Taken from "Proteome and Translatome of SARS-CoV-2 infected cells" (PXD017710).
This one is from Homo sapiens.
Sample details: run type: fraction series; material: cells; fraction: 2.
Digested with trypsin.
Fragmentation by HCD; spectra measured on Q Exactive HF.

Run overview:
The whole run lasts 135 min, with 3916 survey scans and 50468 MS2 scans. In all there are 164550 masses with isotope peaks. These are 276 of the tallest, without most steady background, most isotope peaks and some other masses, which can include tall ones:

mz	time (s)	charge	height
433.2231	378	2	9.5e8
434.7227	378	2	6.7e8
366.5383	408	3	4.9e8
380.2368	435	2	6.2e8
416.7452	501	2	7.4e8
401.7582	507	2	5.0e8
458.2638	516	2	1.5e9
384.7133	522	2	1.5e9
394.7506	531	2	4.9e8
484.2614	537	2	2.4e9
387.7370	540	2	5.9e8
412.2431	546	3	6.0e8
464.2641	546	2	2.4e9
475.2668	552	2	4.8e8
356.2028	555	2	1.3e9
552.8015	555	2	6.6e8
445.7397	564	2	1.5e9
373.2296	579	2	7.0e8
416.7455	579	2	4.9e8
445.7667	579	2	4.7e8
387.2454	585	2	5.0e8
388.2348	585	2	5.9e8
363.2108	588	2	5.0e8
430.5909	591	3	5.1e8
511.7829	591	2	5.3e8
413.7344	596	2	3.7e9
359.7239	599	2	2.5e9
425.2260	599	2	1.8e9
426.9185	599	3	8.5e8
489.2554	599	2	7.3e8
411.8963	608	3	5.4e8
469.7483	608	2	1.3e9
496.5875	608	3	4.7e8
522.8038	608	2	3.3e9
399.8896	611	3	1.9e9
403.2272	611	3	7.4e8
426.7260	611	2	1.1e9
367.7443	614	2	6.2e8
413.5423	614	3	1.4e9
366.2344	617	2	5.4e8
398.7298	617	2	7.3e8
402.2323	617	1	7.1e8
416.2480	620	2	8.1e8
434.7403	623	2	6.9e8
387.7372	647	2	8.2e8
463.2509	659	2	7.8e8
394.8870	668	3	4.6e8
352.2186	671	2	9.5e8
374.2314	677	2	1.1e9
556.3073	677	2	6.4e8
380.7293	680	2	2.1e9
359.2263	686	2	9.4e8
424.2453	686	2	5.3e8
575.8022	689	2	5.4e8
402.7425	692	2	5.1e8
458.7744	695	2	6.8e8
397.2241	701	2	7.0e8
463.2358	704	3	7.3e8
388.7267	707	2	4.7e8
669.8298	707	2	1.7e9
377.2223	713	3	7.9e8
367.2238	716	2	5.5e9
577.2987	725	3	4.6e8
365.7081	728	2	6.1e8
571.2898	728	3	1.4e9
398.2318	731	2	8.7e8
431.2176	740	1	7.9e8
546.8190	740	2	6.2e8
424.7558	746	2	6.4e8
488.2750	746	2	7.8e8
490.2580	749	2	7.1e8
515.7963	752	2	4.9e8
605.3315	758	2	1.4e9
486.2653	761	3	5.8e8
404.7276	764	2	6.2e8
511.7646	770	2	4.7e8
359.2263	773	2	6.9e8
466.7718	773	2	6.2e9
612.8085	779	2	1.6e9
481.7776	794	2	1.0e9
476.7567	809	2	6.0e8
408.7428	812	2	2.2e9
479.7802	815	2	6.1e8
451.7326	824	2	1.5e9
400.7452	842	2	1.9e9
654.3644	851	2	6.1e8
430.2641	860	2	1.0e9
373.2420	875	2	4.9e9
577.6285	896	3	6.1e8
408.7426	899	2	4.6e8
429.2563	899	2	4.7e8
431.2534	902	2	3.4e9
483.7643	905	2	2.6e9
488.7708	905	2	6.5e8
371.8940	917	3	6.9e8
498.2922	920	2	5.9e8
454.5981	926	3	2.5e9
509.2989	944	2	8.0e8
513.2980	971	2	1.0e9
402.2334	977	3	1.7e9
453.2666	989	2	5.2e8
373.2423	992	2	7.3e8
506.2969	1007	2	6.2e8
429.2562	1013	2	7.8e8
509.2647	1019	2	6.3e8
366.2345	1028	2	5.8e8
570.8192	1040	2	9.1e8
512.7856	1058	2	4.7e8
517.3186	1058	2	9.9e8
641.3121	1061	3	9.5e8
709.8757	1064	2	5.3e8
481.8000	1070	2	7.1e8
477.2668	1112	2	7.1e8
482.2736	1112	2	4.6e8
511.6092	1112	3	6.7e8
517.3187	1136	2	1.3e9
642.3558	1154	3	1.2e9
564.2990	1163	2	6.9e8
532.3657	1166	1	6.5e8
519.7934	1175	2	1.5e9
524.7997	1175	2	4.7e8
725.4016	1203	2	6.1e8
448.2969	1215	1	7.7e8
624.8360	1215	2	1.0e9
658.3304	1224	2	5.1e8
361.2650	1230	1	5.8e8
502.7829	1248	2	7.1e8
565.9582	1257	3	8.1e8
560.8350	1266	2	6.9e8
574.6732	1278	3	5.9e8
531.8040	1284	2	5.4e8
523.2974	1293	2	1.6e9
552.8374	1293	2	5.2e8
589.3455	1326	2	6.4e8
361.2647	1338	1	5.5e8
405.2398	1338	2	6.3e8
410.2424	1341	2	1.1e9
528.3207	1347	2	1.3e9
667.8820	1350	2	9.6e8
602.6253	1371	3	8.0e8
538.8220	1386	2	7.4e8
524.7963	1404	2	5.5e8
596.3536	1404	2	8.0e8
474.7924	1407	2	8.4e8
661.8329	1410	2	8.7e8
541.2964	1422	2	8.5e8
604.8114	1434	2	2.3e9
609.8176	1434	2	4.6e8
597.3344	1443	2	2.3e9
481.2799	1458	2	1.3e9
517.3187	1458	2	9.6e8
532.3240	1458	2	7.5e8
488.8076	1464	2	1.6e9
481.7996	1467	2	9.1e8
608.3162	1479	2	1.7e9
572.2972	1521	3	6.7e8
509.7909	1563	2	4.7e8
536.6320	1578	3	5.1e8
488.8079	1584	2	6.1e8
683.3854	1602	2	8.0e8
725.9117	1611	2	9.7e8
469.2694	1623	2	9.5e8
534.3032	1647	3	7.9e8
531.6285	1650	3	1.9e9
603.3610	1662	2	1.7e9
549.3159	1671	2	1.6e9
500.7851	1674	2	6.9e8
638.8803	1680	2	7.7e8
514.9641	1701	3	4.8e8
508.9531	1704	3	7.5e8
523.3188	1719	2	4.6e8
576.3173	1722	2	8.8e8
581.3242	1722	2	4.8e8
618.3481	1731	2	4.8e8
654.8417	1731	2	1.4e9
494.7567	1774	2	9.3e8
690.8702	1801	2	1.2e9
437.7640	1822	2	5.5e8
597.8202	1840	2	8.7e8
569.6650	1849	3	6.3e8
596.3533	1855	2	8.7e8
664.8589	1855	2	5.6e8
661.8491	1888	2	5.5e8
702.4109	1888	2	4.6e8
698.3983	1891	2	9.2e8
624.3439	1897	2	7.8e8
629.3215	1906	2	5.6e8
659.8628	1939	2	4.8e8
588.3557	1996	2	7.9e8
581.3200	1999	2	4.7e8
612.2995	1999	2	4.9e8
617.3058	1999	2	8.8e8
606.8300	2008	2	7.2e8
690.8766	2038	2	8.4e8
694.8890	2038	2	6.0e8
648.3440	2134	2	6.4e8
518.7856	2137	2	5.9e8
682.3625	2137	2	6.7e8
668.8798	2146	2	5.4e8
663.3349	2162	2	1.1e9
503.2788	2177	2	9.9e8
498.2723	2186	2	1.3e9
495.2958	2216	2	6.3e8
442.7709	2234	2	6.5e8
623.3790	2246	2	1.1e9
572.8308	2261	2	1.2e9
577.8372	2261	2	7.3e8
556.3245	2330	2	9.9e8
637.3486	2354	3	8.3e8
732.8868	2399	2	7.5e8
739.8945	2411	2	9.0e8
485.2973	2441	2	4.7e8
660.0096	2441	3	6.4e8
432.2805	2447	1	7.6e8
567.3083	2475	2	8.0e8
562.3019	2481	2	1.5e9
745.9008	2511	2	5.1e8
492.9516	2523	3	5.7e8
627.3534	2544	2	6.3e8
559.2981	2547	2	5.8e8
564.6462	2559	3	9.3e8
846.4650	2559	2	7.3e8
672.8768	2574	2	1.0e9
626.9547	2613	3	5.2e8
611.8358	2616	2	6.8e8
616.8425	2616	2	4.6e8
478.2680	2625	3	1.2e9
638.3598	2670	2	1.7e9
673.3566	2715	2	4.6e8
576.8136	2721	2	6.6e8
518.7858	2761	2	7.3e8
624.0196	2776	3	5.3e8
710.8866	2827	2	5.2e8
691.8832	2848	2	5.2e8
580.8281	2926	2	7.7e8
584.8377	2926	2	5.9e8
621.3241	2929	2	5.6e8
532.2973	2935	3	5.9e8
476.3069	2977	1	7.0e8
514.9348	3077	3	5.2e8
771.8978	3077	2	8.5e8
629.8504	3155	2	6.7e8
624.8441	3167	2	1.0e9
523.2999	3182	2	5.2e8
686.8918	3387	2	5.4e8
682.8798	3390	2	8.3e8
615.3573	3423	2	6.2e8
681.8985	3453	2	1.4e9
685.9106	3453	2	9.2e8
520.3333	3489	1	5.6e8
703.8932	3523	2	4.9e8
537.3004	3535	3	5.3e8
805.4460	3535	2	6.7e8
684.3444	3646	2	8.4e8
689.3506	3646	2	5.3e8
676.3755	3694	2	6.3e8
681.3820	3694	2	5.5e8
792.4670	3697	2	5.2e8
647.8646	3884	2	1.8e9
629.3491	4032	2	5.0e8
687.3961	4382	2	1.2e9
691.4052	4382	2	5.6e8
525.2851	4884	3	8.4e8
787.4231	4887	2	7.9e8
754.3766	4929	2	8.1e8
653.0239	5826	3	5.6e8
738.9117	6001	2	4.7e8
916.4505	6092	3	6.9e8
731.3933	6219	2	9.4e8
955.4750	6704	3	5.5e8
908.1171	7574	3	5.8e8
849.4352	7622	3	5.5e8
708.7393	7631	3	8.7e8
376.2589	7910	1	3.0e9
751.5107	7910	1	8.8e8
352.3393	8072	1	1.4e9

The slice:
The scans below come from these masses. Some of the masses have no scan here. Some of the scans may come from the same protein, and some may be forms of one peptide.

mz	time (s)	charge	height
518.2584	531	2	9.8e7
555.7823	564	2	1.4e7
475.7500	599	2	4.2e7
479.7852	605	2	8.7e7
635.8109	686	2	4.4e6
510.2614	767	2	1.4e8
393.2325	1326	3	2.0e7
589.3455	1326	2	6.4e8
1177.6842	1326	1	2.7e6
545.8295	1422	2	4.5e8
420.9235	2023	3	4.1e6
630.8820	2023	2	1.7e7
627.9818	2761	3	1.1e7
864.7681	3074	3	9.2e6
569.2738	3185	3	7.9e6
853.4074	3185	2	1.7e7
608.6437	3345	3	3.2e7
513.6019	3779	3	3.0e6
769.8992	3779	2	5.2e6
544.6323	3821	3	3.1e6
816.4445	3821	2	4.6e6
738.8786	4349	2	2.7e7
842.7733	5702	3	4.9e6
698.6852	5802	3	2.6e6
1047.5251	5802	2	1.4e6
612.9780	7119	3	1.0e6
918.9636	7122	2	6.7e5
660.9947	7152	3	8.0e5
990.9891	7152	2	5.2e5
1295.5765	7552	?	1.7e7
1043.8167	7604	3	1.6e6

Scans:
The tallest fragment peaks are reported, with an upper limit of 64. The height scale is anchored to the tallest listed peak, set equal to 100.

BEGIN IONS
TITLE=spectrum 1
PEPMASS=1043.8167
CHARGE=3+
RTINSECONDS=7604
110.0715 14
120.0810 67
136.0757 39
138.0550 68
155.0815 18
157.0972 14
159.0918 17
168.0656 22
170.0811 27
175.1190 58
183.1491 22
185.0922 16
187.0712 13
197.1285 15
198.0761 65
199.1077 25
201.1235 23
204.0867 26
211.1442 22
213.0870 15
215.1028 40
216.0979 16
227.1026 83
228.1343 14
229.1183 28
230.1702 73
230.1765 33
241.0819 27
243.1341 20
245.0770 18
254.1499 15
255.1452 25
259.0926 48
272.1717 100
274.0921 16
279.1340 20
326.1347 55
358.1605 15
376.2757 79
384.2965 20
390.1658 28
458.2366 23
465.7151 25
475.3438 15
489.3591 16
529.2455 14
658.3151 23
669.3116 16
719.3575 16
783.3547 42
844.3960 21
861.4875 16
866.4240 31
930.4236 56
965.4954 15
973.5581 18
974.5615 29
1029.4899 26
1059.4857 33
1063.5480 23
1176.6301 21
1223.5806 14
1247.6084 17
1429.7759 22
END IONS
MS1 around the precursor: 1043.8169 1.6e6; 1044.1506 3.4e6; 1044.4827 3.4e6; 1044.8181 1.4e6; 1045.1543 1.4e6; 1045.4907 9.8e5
Interpreted peaks:
- 120.0810: Imm-F
- 136.0757: Imm-Y
- 159.0918: Imm-W
- 175.1190: y1
- 230.1702: whole tag
- 255.1452: y2-NH3
- 272.1717: y2
- 358.1605: internal VEE
- 458.2366: y4
- 658.3151: y6
- 669.3116: b3
- 719.3575: b4-CH4SO
- 783.3547: b4
- 844.3960: y7
- 866.4240: b5-CH4SO
- 930.4236: b5
- 965.4954: b6-CH4SO
- 1029.4899: b6
- 1059.4857: y9
- 1223.5806: b8-CH4SO
Sequence: (+229.16)-M(+15.99)YENFVEEVDAVDNGISQWAEGEPR, 0.90

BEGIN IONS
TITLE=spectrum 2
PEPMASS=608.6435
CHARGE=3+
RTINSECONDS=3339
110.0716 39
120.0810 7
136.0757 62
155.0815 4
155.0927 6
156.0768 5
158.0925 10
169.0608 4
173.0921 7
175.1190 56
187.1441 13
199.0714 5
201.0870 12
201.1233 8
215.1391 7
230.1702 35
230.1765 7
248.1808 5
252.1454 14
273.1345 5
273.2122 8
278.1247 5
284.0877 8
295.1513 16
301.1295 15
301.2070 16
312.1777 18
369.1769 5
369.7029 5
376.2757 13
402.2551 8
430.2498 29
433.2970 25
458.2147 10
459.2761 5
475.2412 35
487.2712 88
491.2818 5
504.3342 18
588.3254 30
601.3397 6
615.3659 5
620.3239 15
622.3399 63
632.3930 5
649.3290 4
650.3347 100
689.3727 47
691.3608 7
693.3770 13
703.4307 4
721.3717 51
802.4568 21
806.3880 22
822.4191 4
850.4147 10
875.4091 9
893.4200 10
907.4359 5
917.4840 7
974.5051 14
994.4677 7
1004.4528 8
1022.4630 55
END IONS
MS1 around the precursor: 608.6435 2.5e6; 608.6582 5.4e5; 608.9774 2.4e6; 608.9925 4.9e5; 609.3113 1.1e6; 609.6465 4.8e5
Interpreted peaks:
- 110.0716: Imm-H
- 136.0757: Imm-Y
- 158.0925: y1-NH3
- 173.0921: internal AE-CO
- 175.1190: y1
- 187.1441: internal LT-CO
- 201.0870: internal AE
- 215.1391: internal LT
- 230.1702: whole tag
- 273.1345: internal YH-CO
- 273.2122: a1
- 295.1513: y2-NH3
- 301.1295: internal YH
- 301.2070: b1
- 312.1777: y2
- 402.2551: a2
- 430.2498: b2
- 458.2147: y3-NH3
- 459.2761: a3
- 475.2412: y3
- 487.2712: b3
- 588.3254: y4
- 622.3399: a4
- 650.3347: b4
- 689.3727: y5
- 693.3770: a5
- 721.3717: b5
- 802.4568: y6
- 822.4191: a6
- 850.4147: b6
- 907.4359: b7
- 917.4840: y7
- 974.5051: y8
- 994.4677: a8
- 1004.4528: b8-H2O
- 1022.4630: b8
Sequence: (+229.16)-AEGYAEGDLTLYHR, 0.99

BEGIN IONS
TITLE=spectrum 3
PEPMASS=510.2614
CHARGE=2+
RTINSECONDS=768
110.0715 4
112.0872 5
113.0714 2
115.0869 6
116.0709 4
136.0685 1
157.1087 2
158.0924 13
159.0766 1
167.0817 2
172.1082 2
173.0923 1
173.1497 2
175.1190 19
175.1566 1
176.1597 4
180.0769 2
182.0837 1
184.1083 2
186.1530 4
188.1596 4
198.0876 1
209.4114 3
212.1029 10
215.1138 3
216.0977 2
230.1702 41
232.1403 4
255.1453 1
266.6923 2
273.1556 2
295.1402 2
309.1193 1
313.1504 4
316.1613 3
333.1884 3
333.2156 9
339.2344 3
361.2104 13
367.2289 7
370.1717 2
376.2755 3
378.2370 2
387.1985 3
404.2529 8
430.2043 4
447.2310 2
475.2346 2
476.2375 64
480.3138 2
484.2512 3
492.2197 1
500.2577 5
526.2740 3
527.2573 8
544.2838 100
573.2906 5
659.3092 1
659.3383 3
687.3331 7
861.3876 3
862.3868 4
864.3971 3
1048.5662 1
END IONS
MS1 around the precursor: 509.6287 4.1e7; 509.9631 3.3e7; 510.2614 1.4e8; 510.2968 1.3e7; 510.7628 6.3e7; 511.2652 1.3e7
Interpreted peaks:
- 112.0872: Imm-R-NH3
- 157.1087: y1-H2O
- 158.0924: y1-NH3
- 159.0766: internal TG
- 175.1190: y1
- 184.1083: internal PN-CO
- 198.0876: internal NT-H2O
- 212.1029: internal PN
- 215.1138: y2-NH3
- 216.0977: internal NT
- 230.1702: whole tag
- 232.1403: y2
- 295.1402: internal PNT-H2O
- 313.1504: internal PNT
- 316.1613: y3-NH3
- 333.1884: y3
- 333.2156: a1
- 361.2104: b1
- 370.1717: internal PNTG
- 430.2043: y4-NH3
- 447.2310: y4
- 476.2375: b2
- 526.2740: y5-H2O
- 527.2573: y5-NH3
- 544.2838: y5
- 573.2906: b3
- 659.3092: y6
- 659.3383: a4
- 687.3331: b4
Sequence: (+229.16)-MDPNTGR, 0.99

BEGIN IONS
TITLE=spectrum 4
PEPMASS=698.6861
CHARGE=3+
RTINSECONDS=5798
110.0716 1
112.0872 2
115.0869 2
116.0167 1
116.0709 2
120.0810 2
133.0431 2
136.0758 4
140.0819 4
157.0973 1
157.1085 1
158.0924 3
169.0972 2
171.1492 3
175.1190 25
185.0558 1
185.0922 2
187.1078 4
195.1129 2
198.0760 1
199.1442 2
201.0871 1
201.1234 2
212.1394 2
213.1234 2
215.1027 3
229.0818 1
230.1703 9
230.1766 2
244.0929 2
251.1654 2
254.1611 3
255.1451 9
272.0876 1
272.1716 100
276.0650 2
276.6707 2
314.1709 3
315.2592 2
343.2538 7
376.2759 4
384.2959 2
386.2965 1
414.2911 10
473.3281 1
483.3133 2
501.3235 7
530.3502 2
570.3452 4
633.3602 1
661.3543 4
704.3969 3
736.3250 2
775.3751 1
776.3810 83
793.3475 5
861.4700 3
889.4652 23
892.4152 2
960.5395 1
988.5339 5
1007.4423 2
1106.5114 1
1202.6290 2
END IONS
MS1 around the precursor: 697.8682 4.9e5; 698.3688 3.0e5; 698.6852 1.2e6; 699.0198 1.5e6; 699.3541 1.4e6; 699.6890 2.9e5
Interpreted peaks:
- 112.0872: Imm-R-NH3
- 133.0431: Imm-C(cam)
- 136.0758: Imm-Y
- 157.0973: internal VG
- 157.1085: y1-H2O
- 158.0924: y1-NH3
- 171.1492: internal VV-CO
- 175.1190: y1
- 187.1078: internal VD-CO
- 199.1442: internal VV
- 215.1027: internal VD
- 230.1703: whole tag
- 244.0929: internal GGE
- 254.1611: y2-H2O
- 255.1451: y2-NH3
- 272.1716: y2
- 276.0650: internal C(+57.02)D
- 314.1709: internal VVD
- 315.2592: a1
- 343.2538: b1
- 386.2965: a2
- 414.2911: b2
- 473.3281: a3
- 483.3133: b3-H2O
- 501.3235: b3
- 633.3602: a4
- 661.3543: b4
- 736.3250: y6
- 776.3810: b5
- 793.3475: y7
- 861.4700: a6
- 889.4652: b6
- 892.4152: y8
- 960.5395: a7
- 988.5339: b7
- 1007.4423: y9
- 1106.5114: y10
- 1202.6290: b9
Sequence: (+229.16)-LASC(+57.02)DIVVDVGGEYDPR, 0.99

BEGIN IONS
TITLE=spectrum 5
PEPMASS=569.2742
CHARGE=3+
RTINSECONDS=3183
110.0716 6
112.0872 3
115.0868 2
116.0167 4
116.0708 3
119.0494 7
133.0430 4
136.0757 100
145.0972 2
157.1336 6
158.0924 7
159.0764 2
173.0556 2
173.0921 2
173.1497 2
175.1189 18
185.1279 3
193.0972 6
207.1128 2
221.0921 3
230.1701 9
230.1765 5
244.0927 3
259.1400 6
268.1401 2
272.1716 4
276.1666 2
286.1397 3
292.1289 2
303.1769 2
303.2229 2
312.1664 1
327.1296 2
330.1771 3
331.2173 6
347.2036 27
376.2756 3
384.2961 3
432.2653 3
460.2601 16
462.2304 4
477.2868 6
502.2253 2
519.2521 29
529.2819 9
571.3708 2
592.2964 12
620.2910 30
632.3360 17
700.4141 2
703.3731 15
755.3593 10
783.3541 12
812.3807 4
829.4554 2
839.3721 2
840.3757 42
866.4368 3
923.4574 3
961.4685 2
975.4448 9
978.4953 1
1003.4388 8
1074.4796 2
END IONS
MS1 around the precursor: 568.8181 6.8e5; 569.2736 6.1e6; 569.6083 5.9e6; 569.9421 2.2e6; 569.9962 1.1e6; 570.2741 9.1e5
Interpreted peaks:
- 112.0872: Imm-R-NH3
- 133.0430: Imm-C(cam)
- 136.0757: Imm-Y
- 145.0972: internal AT-CO
- 157.1336: internal AL-CO
- 158.0924: y1-NH3
- 173.0556: internal GD
- 173.0921: internal AT
- 175.1189: y1
- 185.1279: internal AL
- 193.0972: internal YG-CO
- 221.0921: internal YG
- 230.1701: whole tag
- 244.0927: internal GDA
- 259.1400: y2-NH3
- 276.1666: y2
- 286.1397: internal LGD
- 292.1289: internal GYA
- 303.2229: a1
- 330.1771: y3-NH3
- 331.2173: b1
- 347.2036: y3
- 432.2653: a2
- 460.2601: b2
- 462.2304: y4
- 502.2253: y5-NH3
- 519.2521: y5
- 592.2964: a3
- 620.2910: b3
- 632.3360: y6
- 703.3731: y7
- 755.3593: a4
- 783.3541: b4
- 812.3807: a5
- 840.3757: b5
- 866.4368: y8
- 923.4574: y9
- 975.4448: a6
- 1003.4388: b6
- 1074.4796: b7
Sequence: (+229.16)-TEC(+57.02)YGYALGDATR, 0.99

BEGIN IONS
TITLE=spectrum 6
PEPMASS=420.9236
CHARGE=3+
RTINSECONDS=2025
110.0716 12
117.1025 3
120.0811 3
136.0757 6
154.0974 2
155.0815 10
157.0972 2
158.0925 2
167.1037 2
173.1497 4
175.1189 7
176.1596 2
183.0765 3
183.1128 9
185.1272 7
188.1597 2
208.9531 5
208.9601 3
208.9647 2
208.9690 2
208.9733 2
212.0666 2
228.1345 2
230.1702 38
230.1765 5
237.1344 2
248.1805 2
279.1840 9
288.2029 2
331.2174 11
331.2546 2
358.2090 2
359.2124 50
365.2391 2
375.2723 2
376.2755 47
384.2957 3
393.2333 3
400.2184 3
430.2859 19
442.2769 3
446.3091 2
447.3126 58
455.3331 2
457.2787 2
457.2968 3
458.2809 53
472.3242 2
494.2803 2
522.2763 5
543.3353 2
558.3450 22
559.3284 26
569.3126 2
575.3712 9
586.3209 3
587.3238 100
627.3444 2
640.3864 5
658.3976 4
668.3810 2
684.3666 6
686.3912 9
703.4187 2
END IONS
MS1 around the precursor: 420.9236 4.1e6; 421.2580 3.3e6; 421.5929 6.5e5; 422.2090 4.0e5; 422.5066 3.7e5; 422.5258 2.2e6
Interpreted peaks:
- 228.1345: internal VQ
- 230.1702: whole tag
- 331.2174: a1
- 359.2124: b1
- 376.2755: y1
- 430.2859: a2
- 447.3126: y2
- 458.2809: b2
- 558.3450: y3-NH3
- 559.3284: a3
- 569.3126: b3-H2O
- 575.3712: y3
- 587.3238: b3
- 658.3976: a4
- 668.3810: b4-H2O
- 686.3912: b4
Sequence: (+229.16)-EVEVQAK(+229.16), 0.99

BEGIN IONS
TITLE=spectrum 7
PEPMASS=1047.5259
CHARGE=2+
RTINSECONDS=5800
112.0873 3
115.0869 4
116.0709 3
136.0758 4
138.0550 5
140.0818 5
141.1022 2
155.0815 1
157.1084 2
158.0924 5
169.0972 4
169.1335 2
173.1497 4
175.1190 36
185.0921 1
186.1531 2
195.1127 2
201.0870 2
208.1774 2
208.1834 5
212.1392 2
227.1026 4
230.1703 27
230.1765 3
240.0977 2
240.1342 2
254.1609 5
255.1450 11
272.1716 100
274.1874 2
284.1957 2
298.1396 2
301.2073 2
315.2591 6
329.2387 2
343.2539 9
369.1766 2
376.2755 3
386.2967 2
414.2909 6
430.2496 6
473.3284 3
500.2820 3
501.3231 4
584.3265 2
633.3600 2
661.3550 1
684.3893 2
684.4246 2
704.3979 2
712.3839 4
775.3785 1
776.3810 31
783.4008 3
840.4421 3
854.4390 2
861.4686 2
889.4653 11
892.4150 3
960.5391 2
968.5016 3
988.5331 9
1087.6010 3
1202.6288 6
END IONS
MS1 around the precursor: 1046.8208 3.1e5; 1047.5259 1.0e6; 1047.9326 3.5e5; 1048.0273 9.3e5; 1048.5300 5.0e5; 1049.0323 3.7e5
The same neutral mass as scan 4, in a different charge state and at about the same time. Shared peaks include scan 4's b4, b5, b6, b7, b9, y1, y2 and y8.
Interpreted peaks:
- 112.0873: Imm-R-NH3
- 136.0758: Imm-Y
- 157.1084: y1-H2O
- 158.0924: y1-NH3
- 175.1190: y1
- 230.1703: whole tag
- 254.1609: y2-H2O
- 255.1450: y2-NH3
- 272.1716: y2
- 315.2591: a1
- 343.2539: b1
- 386.2967: a2
- 414.2909: b2
- 473.3284: a3
- 501.3231: b3
- 633.3600: a4
- 661.3550: b4
- 776.3810: b5
- 861.4686: a6
- 889.4653: b6
- 892.4150: y8
- 960.5391: a7
- 988.5331: b7
- 1087.6010: b8
- 1202.6288: b9
Sequence: (+229.16)-LASC(+57.02)DIVVDVGGEYDPR, 0.99

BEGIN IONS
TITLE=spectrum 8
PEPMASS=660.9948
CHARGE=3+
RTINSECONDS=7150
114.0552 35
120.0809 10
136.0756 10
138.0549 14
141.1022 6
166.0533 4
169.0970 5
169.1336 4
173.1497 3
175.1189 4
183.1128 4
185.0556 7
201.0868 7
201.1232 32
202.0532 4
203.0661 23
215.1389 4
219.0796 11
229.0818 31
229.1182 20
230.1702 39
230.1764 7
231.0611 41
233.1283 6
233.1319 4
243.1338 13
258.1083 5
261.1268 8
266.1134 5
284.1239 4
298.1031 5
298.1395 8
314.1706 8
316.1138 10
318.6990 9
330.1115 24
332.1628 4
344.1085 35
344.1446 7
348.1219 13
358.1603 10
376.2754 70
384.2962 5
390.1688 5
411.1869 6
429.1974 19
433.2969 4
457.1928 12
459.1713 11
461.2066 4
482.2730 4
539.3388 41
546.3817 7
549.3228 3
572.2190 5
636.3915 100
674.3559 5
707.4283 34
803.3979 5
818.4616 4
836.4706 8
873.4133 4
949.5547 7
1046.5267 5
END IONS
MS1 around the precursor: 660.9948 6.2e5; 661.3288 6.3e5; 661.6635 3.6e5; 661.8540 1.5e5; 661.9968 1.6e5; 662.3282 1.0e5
Interpreted peaks:
- 114.0552: b1
- 136.0756: Imm-Y
- 141.1022: internal AP-CO
- 169.0970: internal AP
- 201.0868: a2
- 201.1232: internal DI-CO
- 203.0661: internal DD-CO
- 215.1389: internal IE-CO
- 219.0796: internal AM(+15.99)
- 229.0818: b2
- 229.1182: internal DI
- 230.1702: whole tag
- 231.0611: internal DD
- 233.1319: internal M(+15.99)L-CO
- 243.1338: internal IE
- 261.1268: internal M(+15.99)L
- 298.1395: internal EAP
- 314.1706: internal IEA
- 316.1138: a3
- 318.6990: y3^2
- 330.1115: internal EAM(+15.99)-H2O
- 332.1628: internal AM(+15.99)L
- 344.1085: b3
- 344.1446: internal DDI
- 348.1219: internal EAM(+15.99)
- 358.1603: internal DIE
- 376.2754: y1
- 390.1688: internal M(+15.99)LE
- 429.1974: a4
- 457.1928: b4
- 459.1713: internal DDID
- 461.2066: internal IEAM(+15.99)
- 539.3388: y2
- 572.2190: b5
- 636.3915: y3
- 707.4283: y4
- 818.4616: y5-H2O
- 836.4706: y5
- 949.5547: y6
Sequence: (+42.01)-ADDIDIEAM(+15.99)LEAPYK(+229.16), 0.99

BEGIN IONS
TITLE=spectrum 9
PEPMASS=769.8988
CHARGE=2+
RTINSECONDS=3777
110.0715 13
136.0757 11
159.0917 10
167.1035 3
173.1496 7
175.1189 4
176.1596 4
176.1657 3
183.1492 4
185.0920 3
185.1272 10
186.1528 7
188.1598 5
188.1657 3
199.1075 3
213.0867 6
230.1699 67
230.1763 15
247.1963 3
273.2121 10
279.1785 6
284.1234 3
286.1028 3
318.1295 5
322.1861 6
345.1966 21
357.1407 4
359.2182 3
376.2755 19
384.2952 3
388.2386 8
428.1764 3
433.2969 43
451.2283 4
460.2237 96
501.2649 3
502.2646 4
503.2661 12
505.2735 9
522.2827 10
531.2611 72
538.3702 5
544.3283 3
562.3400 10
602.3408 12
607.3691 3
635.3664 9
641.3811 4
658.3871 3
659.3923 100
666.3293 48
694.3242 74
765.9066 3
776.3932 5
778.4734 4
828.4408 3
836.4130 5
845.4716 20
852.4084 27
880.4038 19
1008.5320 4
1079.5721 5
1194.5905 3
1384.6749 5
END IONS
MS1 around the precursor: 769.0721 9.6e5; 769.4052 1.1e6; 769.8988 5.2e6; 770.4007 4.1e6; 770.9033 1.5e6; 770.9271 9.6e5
Interpreted peaks:
- 136.0757: Imm-Y
- 159.0917: Imm-W
- 230.1699: whole tag
- 284.1234: internal PEG
- 345.1966: b1
- 376.2755: y1
- 433.2969: y2
- 460.2237: b2
- 503.2661: a3
- 531.2611: b3
- 544.3283: y3-H2O
- 562.3400: y3
- 641.3811: y4-H2O
- 659.3923: y4
- 666.3293: a4
- 694.3242: b4
- 828.4408: y5-NH3
- 845.4716: y5
- 852.4084: a5
- 880.4038: b5
- 1008.5320: y6
- 1079.5721: y7
- 1194.5905: y8
Sequence: (+229.16)-DDAYWPEGK(+229.16), 0.99

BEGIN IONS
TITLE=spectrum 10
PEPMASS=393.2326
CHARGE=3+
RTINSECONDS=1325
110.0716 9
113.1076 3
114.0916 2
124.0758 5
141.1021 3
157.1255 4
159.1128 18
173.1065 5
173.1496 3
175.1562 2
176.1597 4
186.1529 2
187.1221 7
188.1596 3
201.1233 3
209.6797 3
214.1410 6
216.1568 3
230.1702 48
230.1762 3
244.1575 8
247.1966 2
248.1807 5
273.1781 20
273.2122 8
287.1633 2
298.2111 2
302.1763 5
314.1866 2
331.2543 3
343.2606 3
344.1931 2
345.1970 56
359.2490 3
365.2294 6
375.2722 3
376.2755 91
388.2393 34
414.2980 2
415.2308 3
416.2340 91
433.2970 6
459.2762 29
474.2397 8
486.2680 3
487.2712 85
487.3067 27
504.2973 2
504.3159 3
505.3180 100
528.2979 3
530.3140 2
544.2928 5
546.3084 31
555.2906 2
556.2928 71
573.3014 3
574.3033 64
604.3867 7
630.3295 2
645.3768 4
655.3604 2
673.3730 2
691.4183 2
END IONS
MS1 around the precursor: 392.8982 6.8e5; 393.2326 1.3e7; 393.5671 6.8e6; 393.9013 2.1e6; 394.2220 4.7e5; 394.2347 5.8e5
Interpreted peaks:
- 230.1702: whole tag
- 244.1575: y2-H2O^2
- 345.1970: b1
- 359.2490: y1-NH3
- 376.2755: y1
- 388.2393: a2
- 416.2340: b2
- 459.2762: a3
- 487.2712: b3
- 487.3067: y2-H2O
- 505.3180: y2
- 546.3084: a4
- 556.2928: b4-H2O
- 574.3033: b4
- 604.3867: y3
- 645.3768: a5
- 655.3604: b5-H2O
- 673.3730: b5
- 691.4183: y4
Sequence: (+229.16)-DAASVEK(+229.16), 0.99

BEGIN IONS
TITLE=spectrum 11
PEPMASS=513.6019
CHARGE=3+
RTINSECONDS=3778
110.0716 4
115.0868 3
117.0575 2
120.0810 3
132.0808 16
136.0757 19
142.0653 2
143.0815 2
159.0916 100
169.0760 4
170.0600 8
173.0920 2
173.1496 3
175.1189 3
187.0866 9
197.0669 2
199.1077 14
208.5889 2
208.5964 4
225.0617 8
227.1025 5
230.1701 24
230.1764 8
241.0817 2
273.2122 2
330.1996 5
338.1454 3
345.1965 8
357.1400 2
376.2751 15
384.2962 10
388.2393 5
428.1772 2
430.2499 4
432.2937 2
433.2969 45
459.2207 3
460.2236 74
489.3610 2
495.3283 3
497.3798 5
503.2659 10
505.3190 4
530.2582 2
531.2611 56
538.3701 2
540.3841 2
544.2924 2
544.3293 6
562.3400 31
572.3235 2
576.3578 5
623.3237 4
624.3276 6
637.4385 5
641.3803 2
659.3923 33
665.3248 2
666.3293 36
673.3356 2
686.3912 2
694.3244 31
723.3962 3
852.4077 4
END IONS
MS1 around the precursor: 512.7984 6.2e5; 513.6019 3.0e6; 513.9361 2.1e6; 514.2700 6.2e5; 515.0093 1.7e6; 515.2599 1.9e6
The same neutral mass as scan 9, at another charge and at about the same time. Shared peaks include scan 9's b1, b2, b3, b4, y1, y2, y3 and y4.
Interpreted peaks:
- 136.0757: Imm-Y
- 159.0916: Imm-W
- 199.1077: internal PE-CO
- 227.1025: internal PE
- 230.1701: whole tag
- 330.1996: y4^2
- 345.1965: b1
- 376.2751: y1
- 433.2969: y2
- 460.2236: b2
- 503.2659: a3
- 531.2611: b3
- 544.3293: y3-H2O
- 562.3400: y3
- 641.3803: y4-H2O
- 659.3923: y4
- 666.3293: a4
- 694.3244: b4
Sequence: (+229.16)-DDAYWPEGK(+229.16), 0.99

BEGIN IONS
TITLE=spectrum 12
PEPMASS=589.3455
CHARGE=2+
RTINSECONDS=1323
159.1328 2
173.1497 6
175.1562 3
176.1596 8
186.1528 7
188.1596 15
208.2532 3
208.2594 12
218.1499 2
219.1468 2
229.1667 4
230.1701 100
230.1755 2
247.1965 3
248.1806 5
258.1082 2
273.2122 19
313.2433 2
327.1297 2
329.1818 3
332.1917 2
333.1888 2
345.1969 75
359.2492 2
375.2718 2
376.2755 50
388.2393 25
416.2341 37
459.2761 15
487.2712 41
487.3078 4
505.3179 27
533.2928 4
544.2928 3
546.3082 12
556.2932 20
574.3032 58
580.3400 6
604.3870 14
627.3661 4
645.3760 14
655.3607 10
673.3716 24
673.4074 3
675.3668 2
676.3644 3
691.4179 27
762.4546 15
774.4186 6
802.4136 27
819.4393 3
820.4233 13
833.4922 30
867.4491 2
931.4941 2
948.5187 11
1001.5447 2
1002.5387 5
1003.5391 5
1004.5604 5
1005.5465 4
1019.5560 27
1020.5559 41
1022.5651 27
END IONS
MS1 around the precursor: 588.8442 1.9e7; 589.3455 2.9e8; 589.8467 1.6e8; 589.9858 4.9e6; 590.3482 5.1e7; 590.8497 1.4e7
Same neutral mass as scan 10, at another charge and at about the same time. The peaks in common include scan 10's b2, b3, b4, b5, y1, y2, y3 and y4.
Interpreted peaks:
- 230.1701: whole tag
- 329.1818: internal AASV
- 345.1969: b1
- 359.2492: y1-NH3
- 376.2755: y1
- 388.2393: a2
- 416.2341: b2
- 459.2761: a3
- 487.2712: b3
- 487.3078: y2-H2O
- 505.3179: y2
- 546.3082: a4
- 556.2932: b4-H2O
- 574.3032: b4
- 580.3400: precursor-H2O^2
- 604.3870: y3
- 645.3760: a5
- 655.3607: b5-H2O
- 673.3716: b5
- 673.4074: y4-H2O
- 691.4179: y4
- 762.4546: y5
- 774.4186: a6
- 802.4136: b6
- 833.4922: y6
Sequence: (+229.16)-DAASVEK(+229.16), 0.99

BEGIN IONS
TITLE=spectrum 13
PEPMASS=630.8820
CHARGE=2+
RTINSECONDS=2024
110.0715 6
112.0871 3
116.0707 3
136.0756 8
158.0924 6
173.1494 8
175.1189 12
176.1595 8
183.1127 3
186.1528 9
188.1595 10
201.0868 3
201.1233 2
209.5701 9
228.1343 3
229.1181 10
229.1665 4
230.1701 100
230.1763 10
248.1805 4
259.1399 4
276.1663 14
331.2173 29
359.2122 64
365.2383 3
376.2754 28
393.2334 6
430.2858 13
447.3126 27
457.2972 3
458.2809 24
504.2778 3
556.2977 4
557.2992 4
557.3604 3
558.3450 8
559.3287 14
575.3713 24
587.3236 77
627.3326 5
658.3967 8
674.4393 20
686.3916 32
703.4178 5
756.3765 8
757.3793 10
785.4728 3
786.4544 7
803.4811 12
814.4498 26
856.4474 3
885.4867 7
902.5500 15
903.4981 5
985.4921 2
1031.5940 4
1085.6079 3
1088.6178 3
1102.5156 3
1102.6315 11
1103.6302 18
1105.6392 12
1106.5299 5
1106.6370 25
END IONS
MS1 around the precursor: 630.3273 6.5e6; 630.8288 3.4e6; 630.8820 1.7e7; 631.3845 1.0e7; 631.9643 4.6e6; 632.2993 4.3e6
The same neutral mass as scan 6, at another charge and at about the same time. Recurring here: scan 6's b1, b2, b3, b4, y1, y2 and y3.
Interpreted peaks:
- 201.1233: internal VE-CO
- 228.1343: internal VQ
- 229.1181: internal VE
- 230.1701: whole tag
- 331.2173: a1
- 359.2122: b1
- 376.2754: y1
- 430.2858: a2
- 447.3126: y2
- 458.2809: b2
- 557.3604: y3-H2O
- 558.3450: y3-NH3
- 559.3287: a3
- 575.3713: y3
- 587.3236: b3
- 658.3967: a4
- 674.4393: y4
- 686.3916: b4
- 785.4728: y5-H2O
- 786.4544: y5-NH3
- 803.4811: y5
- 814.4498: b5
- 885.4867: b6
- 902.5500: y6
Sequence: (+229.16)-EVEVQAK(+229.16), 0.99

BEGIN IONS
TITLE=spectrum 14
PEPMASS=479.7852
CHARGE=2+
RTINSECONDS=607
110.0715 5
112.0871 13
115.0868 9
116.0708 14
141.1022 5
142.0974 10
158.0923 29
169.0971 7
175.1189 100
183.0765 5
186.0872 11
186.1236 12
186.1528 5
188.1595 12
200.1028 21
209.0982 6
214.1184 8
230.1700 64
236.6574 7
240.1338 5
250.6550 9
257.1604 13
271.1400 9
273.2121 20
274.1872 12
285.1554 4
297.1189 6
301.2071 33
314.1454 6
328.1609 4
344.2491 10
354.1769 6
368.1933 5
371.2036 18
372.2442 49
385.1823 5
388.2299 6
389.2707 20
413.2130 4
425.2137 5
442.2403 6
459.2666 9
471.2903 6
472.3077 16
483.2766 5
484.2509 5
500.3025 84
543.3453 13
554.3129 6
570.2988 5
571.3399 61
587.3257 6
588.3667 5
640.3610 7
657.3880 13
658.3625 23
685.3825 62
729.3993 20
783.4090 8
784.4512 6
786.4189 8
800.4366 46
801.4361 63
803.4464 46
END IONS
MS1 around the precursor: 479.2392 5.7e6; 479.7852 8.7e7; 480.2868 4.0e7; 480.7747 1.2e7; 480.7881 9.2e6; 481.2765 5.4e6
Interpreted peaks:
- 112.0871: Imm-R-NH3
- 158.0923: y1-NH3
- 175.1189: y1
- 186.0872: internal AN
- 186.1236: internal NV-CO
- 200.1028: internal AQ
- 214.1184: internal NV
- 230.1700: whole tag
- 257.1604: y2-NH3
- 271.1400: internal AQA
- 273.2121: a1
- 274.1872: y2
- 285.1554: internal ANV
- 301.2071: b1
- 314.1454: internal QAN
- 344.2491: a2
- 371.2036: y3-NH3
- 372.2442: b2
- 385.1823: internal AQAN
- 388.2299: y3
- 413.2130: internal QANV
- 442.2403: y4-NH3
- 459.2666: y4
- 472.3077: a3
- 483.2766: b3-NH3
- 500.3025: b3
- 543.3453: a4
- 554.3129: b4-NH3
- 570.2988: y5-NH3
- 571.3399: b4
- 587.3257: y5
- 657.3880: a5
- 658.3625: y6
- 685.3825: b5
- 784.4512: b6
Sequence: (+229.16)-AAQANVR, 0.99

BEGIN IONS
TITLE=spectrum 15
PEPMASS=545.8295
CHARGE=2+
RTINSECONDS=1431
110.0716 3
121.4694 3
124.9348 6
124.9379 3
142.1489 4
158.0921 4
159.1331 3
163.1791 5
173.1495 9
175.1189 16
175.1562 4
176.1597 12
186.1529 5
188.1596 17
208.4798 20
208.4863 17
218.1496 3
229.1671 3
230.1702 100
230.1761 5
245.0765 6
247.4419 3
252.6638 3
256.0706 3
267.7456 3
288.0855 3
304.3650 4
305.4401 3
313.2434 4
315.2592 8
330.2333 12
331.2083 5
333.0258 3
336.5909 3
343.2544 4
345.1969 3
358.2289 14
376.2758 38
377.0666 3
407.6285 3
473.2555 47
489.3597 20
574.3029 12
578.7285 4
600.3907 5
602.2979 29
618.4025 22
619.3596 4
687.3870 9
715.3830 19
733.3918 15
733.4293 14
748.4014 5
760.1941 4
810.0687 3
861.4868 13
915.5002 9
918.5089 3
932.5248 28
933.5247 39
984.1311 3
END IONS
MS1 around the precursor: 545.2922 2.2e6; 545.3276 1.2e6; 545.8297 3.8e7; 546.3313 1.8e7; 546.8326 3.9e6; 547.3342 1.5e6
Interpreted peaks: none made
Sequence: no peptide assigned

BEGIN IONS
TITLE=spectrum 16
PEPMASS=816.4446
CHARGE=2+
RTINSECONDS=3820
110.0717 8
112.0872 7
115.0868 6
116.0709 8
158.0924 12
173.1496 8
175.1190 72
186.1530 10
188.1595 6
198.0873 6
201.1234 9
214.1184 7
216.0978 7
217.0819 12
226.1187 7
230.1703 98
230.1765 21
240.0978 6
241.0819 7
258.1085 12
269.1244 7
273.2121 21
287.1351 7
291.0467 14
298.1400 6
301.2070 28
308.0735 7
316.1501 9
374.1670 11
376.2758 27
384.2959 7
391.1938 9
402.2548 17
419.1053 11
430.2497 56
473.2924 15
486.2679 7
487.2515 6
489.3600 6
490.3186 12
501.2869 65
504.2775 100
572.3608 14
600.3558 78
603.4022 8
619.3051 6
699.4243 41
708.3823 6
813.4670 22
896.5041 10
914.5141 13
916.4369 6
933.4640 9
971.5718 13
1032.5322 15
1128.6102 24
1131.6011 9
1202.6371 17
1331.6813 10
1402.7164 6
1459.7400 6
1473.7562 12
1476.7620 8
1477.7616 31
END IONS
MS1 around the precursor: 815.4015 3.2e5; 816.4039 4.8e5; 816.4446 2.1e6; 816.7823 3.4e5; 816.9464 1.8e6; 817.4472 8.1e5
Interpreted peaks:
- 112.0872: Imm-R-NH3
- 158.0924: y1-NH3
- 175.1190: y1
- 198.0873: internal NT-H2O
- 201.1234: internal TV
- 214.1184: internal VN
- 216.0978: internal NT
- 217.0819: internal SE
- 230.1703: whole tag
- 273.2121: a1
- 287.1351: y2-NH3
- 298.1400: internal TVD-H2O
- 301.2070: b1
- 316.1501: internal TVD
- 374.1670: y3-NH3
- 391.1938: y3
- 402.2548: a2
- 430.2497: b2
- 473.2924: a3
- 486.2679: y4-H2O
- 487.2515: y4-NH3
- 501.2869: b3
- 504.2775: y4
- 572.3608: a4
- 600.3558: b4
- 619.3051: y5
- 699.4243: b5
- 813.4670: b6
- 896.5041: b7-H2O
- 914.5141: b7
- 916.4369: y8-NH3
- 933.4640: y8
- 1032.5322: y9
- 1128.6102: b9
- 1131.6011: y10
- 1202.6371: y11
- 1331.6813: y12
Sequence: (+229.16)-AEAVVNTVDISER, 0.99

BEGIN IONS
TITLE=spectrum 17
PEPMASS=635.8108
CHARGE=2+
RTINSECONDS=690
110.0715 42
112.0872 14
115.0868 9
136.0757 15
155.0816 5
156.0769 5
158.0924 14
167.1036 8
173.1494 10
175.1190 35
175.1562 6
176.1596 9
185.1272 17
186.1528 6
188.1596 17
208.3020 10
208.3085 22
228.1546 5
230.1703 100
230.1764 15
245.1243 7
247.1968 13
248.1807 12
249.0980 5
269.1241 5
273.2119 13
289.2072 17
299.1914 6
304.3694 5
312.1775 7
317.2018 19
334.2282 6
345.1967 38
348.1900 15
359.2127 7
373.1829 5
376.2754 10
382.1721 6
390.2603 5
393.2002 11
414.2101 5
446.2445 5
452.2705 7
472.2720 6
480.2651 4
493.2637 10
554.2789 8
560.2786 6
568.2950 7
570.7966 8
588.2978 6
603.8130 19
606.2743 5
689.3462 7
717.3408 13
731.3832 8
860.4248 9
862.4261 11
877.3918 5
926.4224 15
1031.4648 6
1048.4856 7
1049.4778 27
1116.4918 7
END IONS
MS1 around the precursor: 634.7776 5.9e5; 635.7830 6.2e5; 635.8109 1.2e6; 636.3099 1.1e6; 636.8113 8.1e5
Interpreted peaks:
- 110.0715: Imm-H
- 112.0872: Imm-R-NH3
- 158.0924: y1-NH3
- 175.1190: y1
- 230.1703: whole tag
- 317.2018: a1
- 345.1967: b1
- 554.2789: y4
- 588.2978: b3
- 689.3462: a4
- 717.3408: b4
- 926.4224: y7
Sequence: (+229.16)-DWGEHNQR, 0.95

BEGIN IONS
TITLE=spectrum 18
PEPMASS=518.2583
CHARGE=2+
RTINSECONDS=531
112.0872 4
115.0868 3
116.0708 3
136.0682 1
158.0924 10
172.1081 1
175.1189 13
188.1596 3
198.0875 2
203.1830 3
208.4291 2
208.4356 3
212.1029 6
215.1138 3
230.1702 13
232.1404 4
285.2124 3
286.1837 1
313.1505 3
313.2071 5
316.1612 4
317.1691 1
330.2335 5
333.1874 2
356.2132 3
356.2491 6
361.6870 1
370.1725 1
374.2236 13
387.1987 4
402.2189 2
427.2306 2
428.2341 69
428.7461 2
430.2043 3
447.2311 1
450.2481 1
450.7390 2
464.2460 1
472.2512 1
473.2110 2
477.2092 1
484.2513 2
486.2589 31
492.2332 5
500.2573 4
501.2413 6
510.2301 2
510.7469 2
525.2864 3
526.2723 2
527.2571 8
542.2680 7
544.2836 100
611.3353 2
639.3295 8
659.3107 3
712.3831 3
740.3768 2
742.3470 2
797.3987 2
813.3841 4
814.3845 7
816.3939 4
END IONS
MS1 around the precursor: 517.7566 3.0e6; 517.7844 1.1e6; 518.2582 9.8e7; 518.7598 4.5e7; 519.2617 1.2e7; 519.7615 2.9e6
Against scan 3, this peptide measures about 15.99 Da heavier. The peaks in common include scan 3's y1, y2, y3, y4, y5 and y6. Moved by the same mass: scan 3's b2 to 492.2332.
Interpreted peaks:
- 112.0872: Imm-R-NH3
- 158.0924: y1-NH3
- 175.1189: y1
- 215.1138: y2-NH3
- 230.1702: whole tag
- 232.1404: y2
- 313.1505: internal PNT
- 316.1612: y3-NH3
- 333.1874: y3
- 370.1725: internal PNTG
- 428.2341: b2-CH4SO
- 430.2043: y4-NH3
- 447.2311: y4
- 486.2589: precursor-CH4SO^2
- 492.2332: b2
- 525.2864: b3-CH4SO
- 526.2723: y5-H2O
- 527.2571: y5-NH3
- 544.2836: y5
- 639.3295: b4-CH4SO
- 659.3107: y6
- 740.3768: b5-CH4SO
- 797.3987: b6-CH4SO
Sequence: (+229.16)-M(+15.99)DPNTGR, 0.99

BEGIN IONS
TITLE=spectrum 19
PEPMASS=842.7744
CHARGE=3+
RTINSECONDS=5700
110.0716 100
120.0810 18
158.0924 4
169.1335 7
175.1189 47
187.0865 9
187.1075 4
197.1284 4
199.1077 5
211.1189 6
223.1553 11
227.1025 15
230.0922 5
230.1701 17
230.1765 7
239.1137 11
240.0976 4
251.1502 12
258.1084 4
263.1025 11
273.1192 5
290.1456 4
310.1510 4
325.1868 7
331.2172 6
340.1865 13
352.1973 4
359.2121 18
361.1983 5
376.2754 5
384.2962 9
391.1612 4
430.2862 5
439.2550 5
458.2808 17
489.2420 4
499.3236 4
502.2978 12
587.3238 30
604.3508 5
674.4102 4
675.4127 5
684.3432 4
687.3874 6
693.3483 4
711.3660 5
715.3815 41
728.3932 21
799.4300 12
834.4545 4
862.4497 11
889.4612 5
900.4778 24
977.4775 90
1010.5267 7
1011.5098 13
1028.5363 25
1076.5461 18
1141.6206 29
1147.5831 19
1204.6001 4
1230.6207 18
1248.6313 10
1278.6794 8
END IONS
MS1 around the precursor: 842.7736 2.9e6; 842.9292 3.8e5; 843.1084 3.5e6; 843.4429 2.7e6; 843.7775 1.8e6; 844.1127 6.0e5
Interpreted peaks:
- 110.0716: Imm-H
- 120.0810: Imm-F
- 158.0924: y1-NH3
- 175.1189: y1
- 199.1077: internal PE-CO
- 211.1189: internal TH-CO
- 223.1553: internal HL-CO
- 227.1025: internal PE
- 230.1701: whole tag
- 239.1137: internal TH
- 240.0976: internal EQ-H2O
- 251.1502: internal HL
- 258.1084: internal EQ
- 263.1025: internal FD
- 273.1192: y2-NH3
- 290.1456: y2
- 310.1510: internal ATH
- 331.2172: a1
- 340.1865: internal PEL
- 352.1973: internal THL
- 359.2121: b1
- 391.1612: internal QFD
- 430.2862: a2
- 439.2550: internal PELV
- 458.2808: b2
- 502.2978: y4
- 587.3238: b3
- 684.3432: b10-H2O^2
- 687.3874: a4
- 693.3483: b10^2
- 711.3660: y6-NH3
- 715.3815: b4
- 728.3932: y6
- 799.4300: y7
- 834.4545: a5
- 862.4497: b5
- 900.4778: y8
- 977.4775: b6
- 1010.5267: y9-H2O
- 1011.5098: y9-NH3
- 1028.5363: y9
- 1076.5461: b7
- 1141.6206: y10
- 1147.5831: b8
- 1230.6207: b9-H2O
- 1248.6313: b9
- 1278.6794: y11
Sequence: (+229.16)-EVEQFDVATHLQTAPELVDR, 0.99

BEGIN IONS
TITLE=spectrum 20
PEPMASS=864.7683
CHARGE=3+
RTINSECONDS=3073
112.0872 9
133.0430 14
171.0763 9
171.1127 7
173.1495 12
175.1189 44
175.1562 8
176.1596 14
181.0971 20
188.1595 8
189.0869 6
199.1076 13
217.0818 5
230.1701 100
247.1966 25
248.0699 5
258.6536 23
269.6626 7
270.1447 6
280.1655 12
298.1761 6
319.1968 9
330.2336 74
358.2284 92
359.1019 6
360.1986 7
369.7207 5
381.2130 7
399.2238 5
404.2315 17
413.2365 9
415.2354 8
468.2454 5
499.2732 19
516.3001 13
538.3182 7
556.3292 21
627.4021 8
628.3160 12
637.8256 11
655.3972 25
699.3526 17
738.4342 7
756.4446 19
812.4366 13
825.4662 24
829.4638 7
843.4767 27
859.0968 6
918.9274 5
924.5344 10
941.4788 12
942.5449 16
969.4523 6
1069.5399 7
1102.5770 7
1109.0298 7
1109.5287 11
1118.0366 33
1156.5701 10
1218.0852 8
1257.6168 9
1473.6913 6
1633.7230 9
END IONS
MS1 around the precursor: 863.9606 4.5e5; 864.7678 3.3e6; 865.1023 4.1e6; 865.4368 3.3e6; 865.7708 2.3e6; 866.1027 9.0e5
Interpreted peaks:
- 112.0872: Imm-R-NH3
- 133.0430: Imm-C(cam)
- 171.0763: internal TS-H2O
- 171.1127: internal PT-CO
- 175.1189: y1
- 181.0971: internal PT-H2O
- 189.0869: internal TS
- 199.1076: internal PT
- 217.0818: internal SE
- 230.1701: whole tag
- 248.0699: internal C(+57.02)S
- 258.6536: y4^2
- 280.1655: internal PTV-H2O
- 298.1761: internal PTV
- 330.2336: a1
- 358.2284: b1
- 399.2238: internal PTVT
- 415.2354: y7^2
- 499.2732: y4-NH3
- 516.3001: y4
- 538.3182: b3-H2O
- 556.3292: b3
- 627.4021: a4
- 628.3160: y5-NH3
- 637.8256: y11^2
- 655.3972: b4
- 699.3526: y6-NH3
- 738.4342: b5-H2O
- 756.4446: b5
- 812.4366: y7-NH3
- 825.4662: b6-H2O
- 829.4638: y7
- 843.4767: b6
- 859.0968: precursor-NH3^3
- 918.9274: y16^2
- 924.5344: b7-H2O
- 941.4788: y8-NH3
- 942.5449: b7
- 969.4523: y17^2
- 1069.5399: y9-NH3
- 1102.5770: b8
- 1109.0298: y20-H2O^2
- 1109.5287: y20-NH3^2
- 1118.0366: y20^2
- 1156.5701: y10-NH3
- 1257.6168: y11-NH3
- 1473.6913: y13-NH3
- 1633.7230: y14-NH3
Sequence: (+229.16)-QPTVTSVC(+57.02)SETSQELAEGQRR, 0.99

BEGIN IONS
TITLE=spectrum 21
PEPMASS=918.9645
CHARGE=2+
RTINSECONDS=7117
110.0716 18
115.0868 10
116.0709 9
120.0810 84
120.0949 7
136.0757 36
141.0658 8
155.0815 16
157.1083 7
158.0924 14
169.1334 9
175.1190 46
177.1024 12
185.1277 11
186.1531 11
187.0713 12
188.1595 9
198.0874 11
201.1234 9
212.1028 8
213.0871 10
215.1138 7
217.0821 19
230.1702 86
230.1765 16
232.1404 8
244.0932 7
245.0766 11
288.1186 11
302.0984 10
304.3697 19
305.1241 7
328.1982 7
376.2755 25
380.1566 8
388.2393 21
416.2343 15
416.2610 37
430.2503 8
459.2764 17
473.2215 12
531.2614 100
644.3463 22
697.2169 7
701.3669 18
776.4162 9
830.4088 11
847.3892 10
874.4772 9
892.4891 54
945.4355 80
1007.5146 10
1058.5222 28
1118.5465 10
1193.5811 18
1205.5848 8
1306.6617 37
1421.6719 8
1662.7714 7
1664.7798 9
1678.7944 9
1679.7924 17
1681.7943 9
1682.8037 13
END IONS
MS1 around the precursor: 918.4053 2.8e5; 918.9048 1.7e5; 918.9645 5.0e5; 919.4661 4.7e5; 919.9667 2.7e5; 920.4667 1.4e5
Interpreted peaks:
- 120.0810: Imm-F
- 157.1083: y1-H2O
- 158.0924: y1-NH3
- 175.1190: y1
- 185.1277: internal AL
- 187.0713: internal GE
- 215.1138: y2-NH3
- 217.0821: internal SE
- 230.1702: whole tag
- 232.1404: y2
- 245.0766: internal ED
- 288.1186: internal SEA
- 302.0984: internal GED
- 328.1982: y3-NH3
- 388.2393: a2
- 416.2343: b2
- 416.2610: y4
- 531.2614: b3
- 644.3463: b4
- 701.3669: b5
- 830.4088: b6
- 874.4772: y8-H2O
- 892.4891: y8
- 945.4355: b7
- 1007.5146: y9
- 1058.5222: b8
- 1118.5465: y10-H2O
- 1193.5811: y11
- 1205.5848: b9
- 1306.6617: y12
- 1421.6719: b11
Sequence: (+229.16)-GEDIGEDLFSEALGR, 0.99

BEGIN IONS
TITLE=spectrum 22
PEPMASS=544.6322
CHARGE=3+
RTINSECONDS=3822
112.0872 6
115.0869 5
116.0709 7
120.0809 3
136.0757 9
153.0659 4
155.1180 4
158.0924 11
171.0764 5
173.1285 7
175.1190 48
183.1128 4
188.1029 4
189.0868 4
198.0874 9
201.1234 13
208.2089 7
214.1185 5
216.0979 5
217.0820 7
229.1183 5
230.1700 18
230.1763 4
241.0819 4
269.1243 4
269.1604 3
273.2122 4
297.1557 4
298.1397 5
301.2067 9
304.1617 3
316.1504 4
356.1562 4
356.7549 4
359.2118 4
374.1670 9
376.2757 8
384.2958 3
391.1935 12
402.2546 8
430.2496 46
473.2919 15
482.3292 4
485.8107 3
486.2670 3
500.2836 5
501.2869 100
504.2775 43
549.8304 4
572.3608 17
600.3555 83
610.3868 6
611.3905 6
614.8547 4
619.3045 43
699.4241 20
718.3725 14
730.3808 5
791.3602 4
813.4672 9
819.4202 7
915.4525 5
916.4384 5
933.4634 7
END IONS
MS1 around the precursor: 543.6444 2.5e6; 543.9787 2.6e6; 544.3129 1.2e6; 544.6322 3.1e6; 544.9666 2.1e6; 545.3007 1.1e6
The same neutral mass as scan 16, in a different charge state and at about the same time. The peaks in common include scan 16's b4, b5, b6, y1, y3, y4, y5 and y8.
Interpreted peaks:
- 112.0872: Imm-R-NH3
- 158.0924: y1-NH3
- 173.1285: internal TV-CO
- 175.1190: y1
- 183.1128: internal TV-H2O
- 188.1029: internal NT-CO
- 189.0868: internal SE-CO
- 198.0874: internal NT-H2O
- 201.1234: internal TV
- 214.1185: internal VN
- 216.0979: internal NT
- 217.0820: internal SE
- 229.1183: internal DI
- 230.1700: whole tag
- 273.2122: a1
- 298.1397: internal TVD-H2O
- 301.2067: b1
- 304.1617: y2
- 316.1504: internal TVD
- 374.1670: y3-NH3
- 391.1935: y3
- 402.2546: a2
- 430.2496: b2
- 473.2919: a3
- 486.2670: y4-H2O
- 501.2869: b3
- 504.2775: y4
- 572.3608: a4
- 600.3555: b4
- 619.3045: y5
- 699.4241: b5
- 718.3725: y6
- 813.4672: b6
- 819.4202: y7
- 915.4525: y8-H2O
- 916.4384: y8-NH3
- 933.4634: y8
Sequence: (+229.16)-AEAVVNTVDISER, 0.99

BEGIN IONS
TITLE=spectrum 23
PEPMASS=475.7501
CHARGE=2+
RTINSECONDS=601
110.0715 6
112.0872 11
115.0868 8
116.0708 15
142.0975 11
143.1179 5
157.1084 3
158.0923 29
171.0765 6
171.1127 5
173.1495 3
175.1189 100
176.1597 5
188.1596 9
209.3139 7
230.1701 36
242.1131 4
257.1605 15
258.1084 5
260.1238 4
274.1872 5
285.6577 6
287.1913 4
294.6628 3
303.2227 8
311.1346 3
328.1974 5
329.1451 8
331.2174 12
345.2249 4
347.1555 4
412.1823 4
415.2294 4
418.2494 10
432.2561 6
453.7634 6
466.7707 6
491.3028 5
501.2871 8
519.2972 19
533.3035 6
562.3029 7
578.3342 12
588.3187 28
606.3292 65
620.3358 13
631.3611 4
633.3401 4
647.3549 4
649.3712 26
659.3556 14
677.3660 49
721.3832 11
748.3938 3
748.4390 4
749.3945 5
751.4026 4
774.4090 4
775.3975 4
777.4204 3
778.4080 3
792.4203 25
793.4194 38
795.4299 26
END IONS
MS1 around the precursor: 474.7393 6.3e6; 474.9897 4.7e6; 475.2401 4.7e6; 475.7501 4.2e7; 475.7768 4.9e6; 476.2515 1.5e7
Interpreted peaks: none made
Sequence: not identified

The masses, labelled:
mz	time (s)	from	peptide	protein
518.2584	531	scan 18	(+229.16)-M(+15.99)DPNTGR	HNRNPAB
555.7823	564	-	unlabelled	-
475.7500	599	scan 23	unlabelled	-
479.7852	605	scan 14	(+229.16)-AAQANVR	PDLIM5
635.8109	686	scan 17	(+229.16)-DWGEHNQR	SAFB2
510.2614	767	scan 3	(+229.16)-MDPNTGR	HNRNPAB
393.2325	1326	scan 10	(+229.16)-DAASVEK(+229.16)	HNRNPAB
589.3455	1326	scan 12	(+229.16)-DAASVEK(+229.16)	HNRNPAB
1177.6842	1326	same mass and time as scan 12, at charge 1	(+229.16)-DAASVEK(+229.16)	HNRNPAB
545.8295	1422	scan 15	unlabelled	-
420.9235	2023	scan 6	(+229.16)-EVEVQAK(+229.16)	FTSJ3
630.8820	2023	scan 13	(+229.16)-EVEVQAK(+229.16)	FTSJ3
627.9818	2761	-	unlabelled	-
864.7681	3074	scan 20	(+229.16)-QPTVTSVC(+57.02)SETSQELAEGQRR	PDLIM5
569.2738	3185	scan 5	(+229.16)-TEC(+57.02)YGYALGDATR	PPP5C
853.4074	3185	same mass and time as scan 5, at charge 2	(+229.16)-TEC(+57.02)YGYALGDATR	PPP5C
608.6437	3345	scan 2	(+229.16)-AEGYAEGDLTLYHR	FTSJ3
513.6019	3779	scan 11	(+229.16)-DDAYWPEGK(+229.16)	SAFB2
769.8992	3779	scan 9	(+229.16)-DDAYWPEGK(+229.16)	SAFB2
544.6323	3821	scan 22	(+229.16)-AEAVVNTVDISER	FTSJ3
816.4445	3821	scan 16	(+229.16)-AEAVVNTVDISER	FTSJ3
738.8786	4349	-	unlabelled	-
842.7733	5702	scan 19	(+229.16)-EVEQFDVATHLQTAPELVDR	UTP11
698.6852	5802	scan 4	(+229.16)-LASC(+57.02)DIVVDVGGEYDPR	MYG1
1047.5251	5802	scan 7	(+229.16)-LASC(+57.02)DIVVDVGGEYDPR	MYG1
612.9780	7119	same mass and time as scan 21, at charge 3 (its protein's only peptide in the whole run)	(+229.16)-GEDIGEDLFSEALGR	GHDC (rests on one peptide)
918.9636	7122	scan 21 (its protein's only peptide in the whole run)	(+229.16)-GEDIGEDLFSEALGR	GHDC (rests on one peptide)
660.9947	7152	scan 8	(+42.01)-ADDIDIEAM(+15.99)LEAPYK(+229.16)	RBM39
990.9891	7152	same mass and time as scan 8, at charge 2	(+42.01)-ADDIDIEAM(+15.99)LEAPYK(+229.16)	RBM39
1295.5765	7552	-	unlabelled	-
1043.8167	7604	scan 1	(+229.16)-M(+15.99)YENFVEEVDAVDNGISQWAEGEPR	MYG1

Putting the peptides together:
- Scans 1, 4 and 7: 2 peptides of MYG1 exonuclease (MYG1, Q9HB07). These scans cover residues 85-101 and 164-188 of its 376 residues.
- Scans 2, 6, 13, 16 and 22: 3 peptides of pre-rRNA 2'-O-ribose RNA methyltransferase FTSJ3 (FTSJ3, Q8IY81). These scans cover residues 219-225, 238-251 and 764-776 of its 847 residues.
- Scans 3, 10, 12 and 18: 2 peptides of Heterogeneous nuclear ribonucleoprotein A/B (HNRNPAB, Q99729). These scans cover residues 102-108 and 119-125 of its 332 residues.
- Scans 9, 11 and 17: 2 peptides of Scaffold attachment factor B2 (SAFB2, Q14151). These scans cover residues 738-746 and 846-853 of its 953 residues.
- Scans 14 and 20: 2 peptides of PDZ and LIM domain protein 5 (PDLIM5, Q96HC4). These scans cover residues 39-45 and 206-226 of its 596 residues.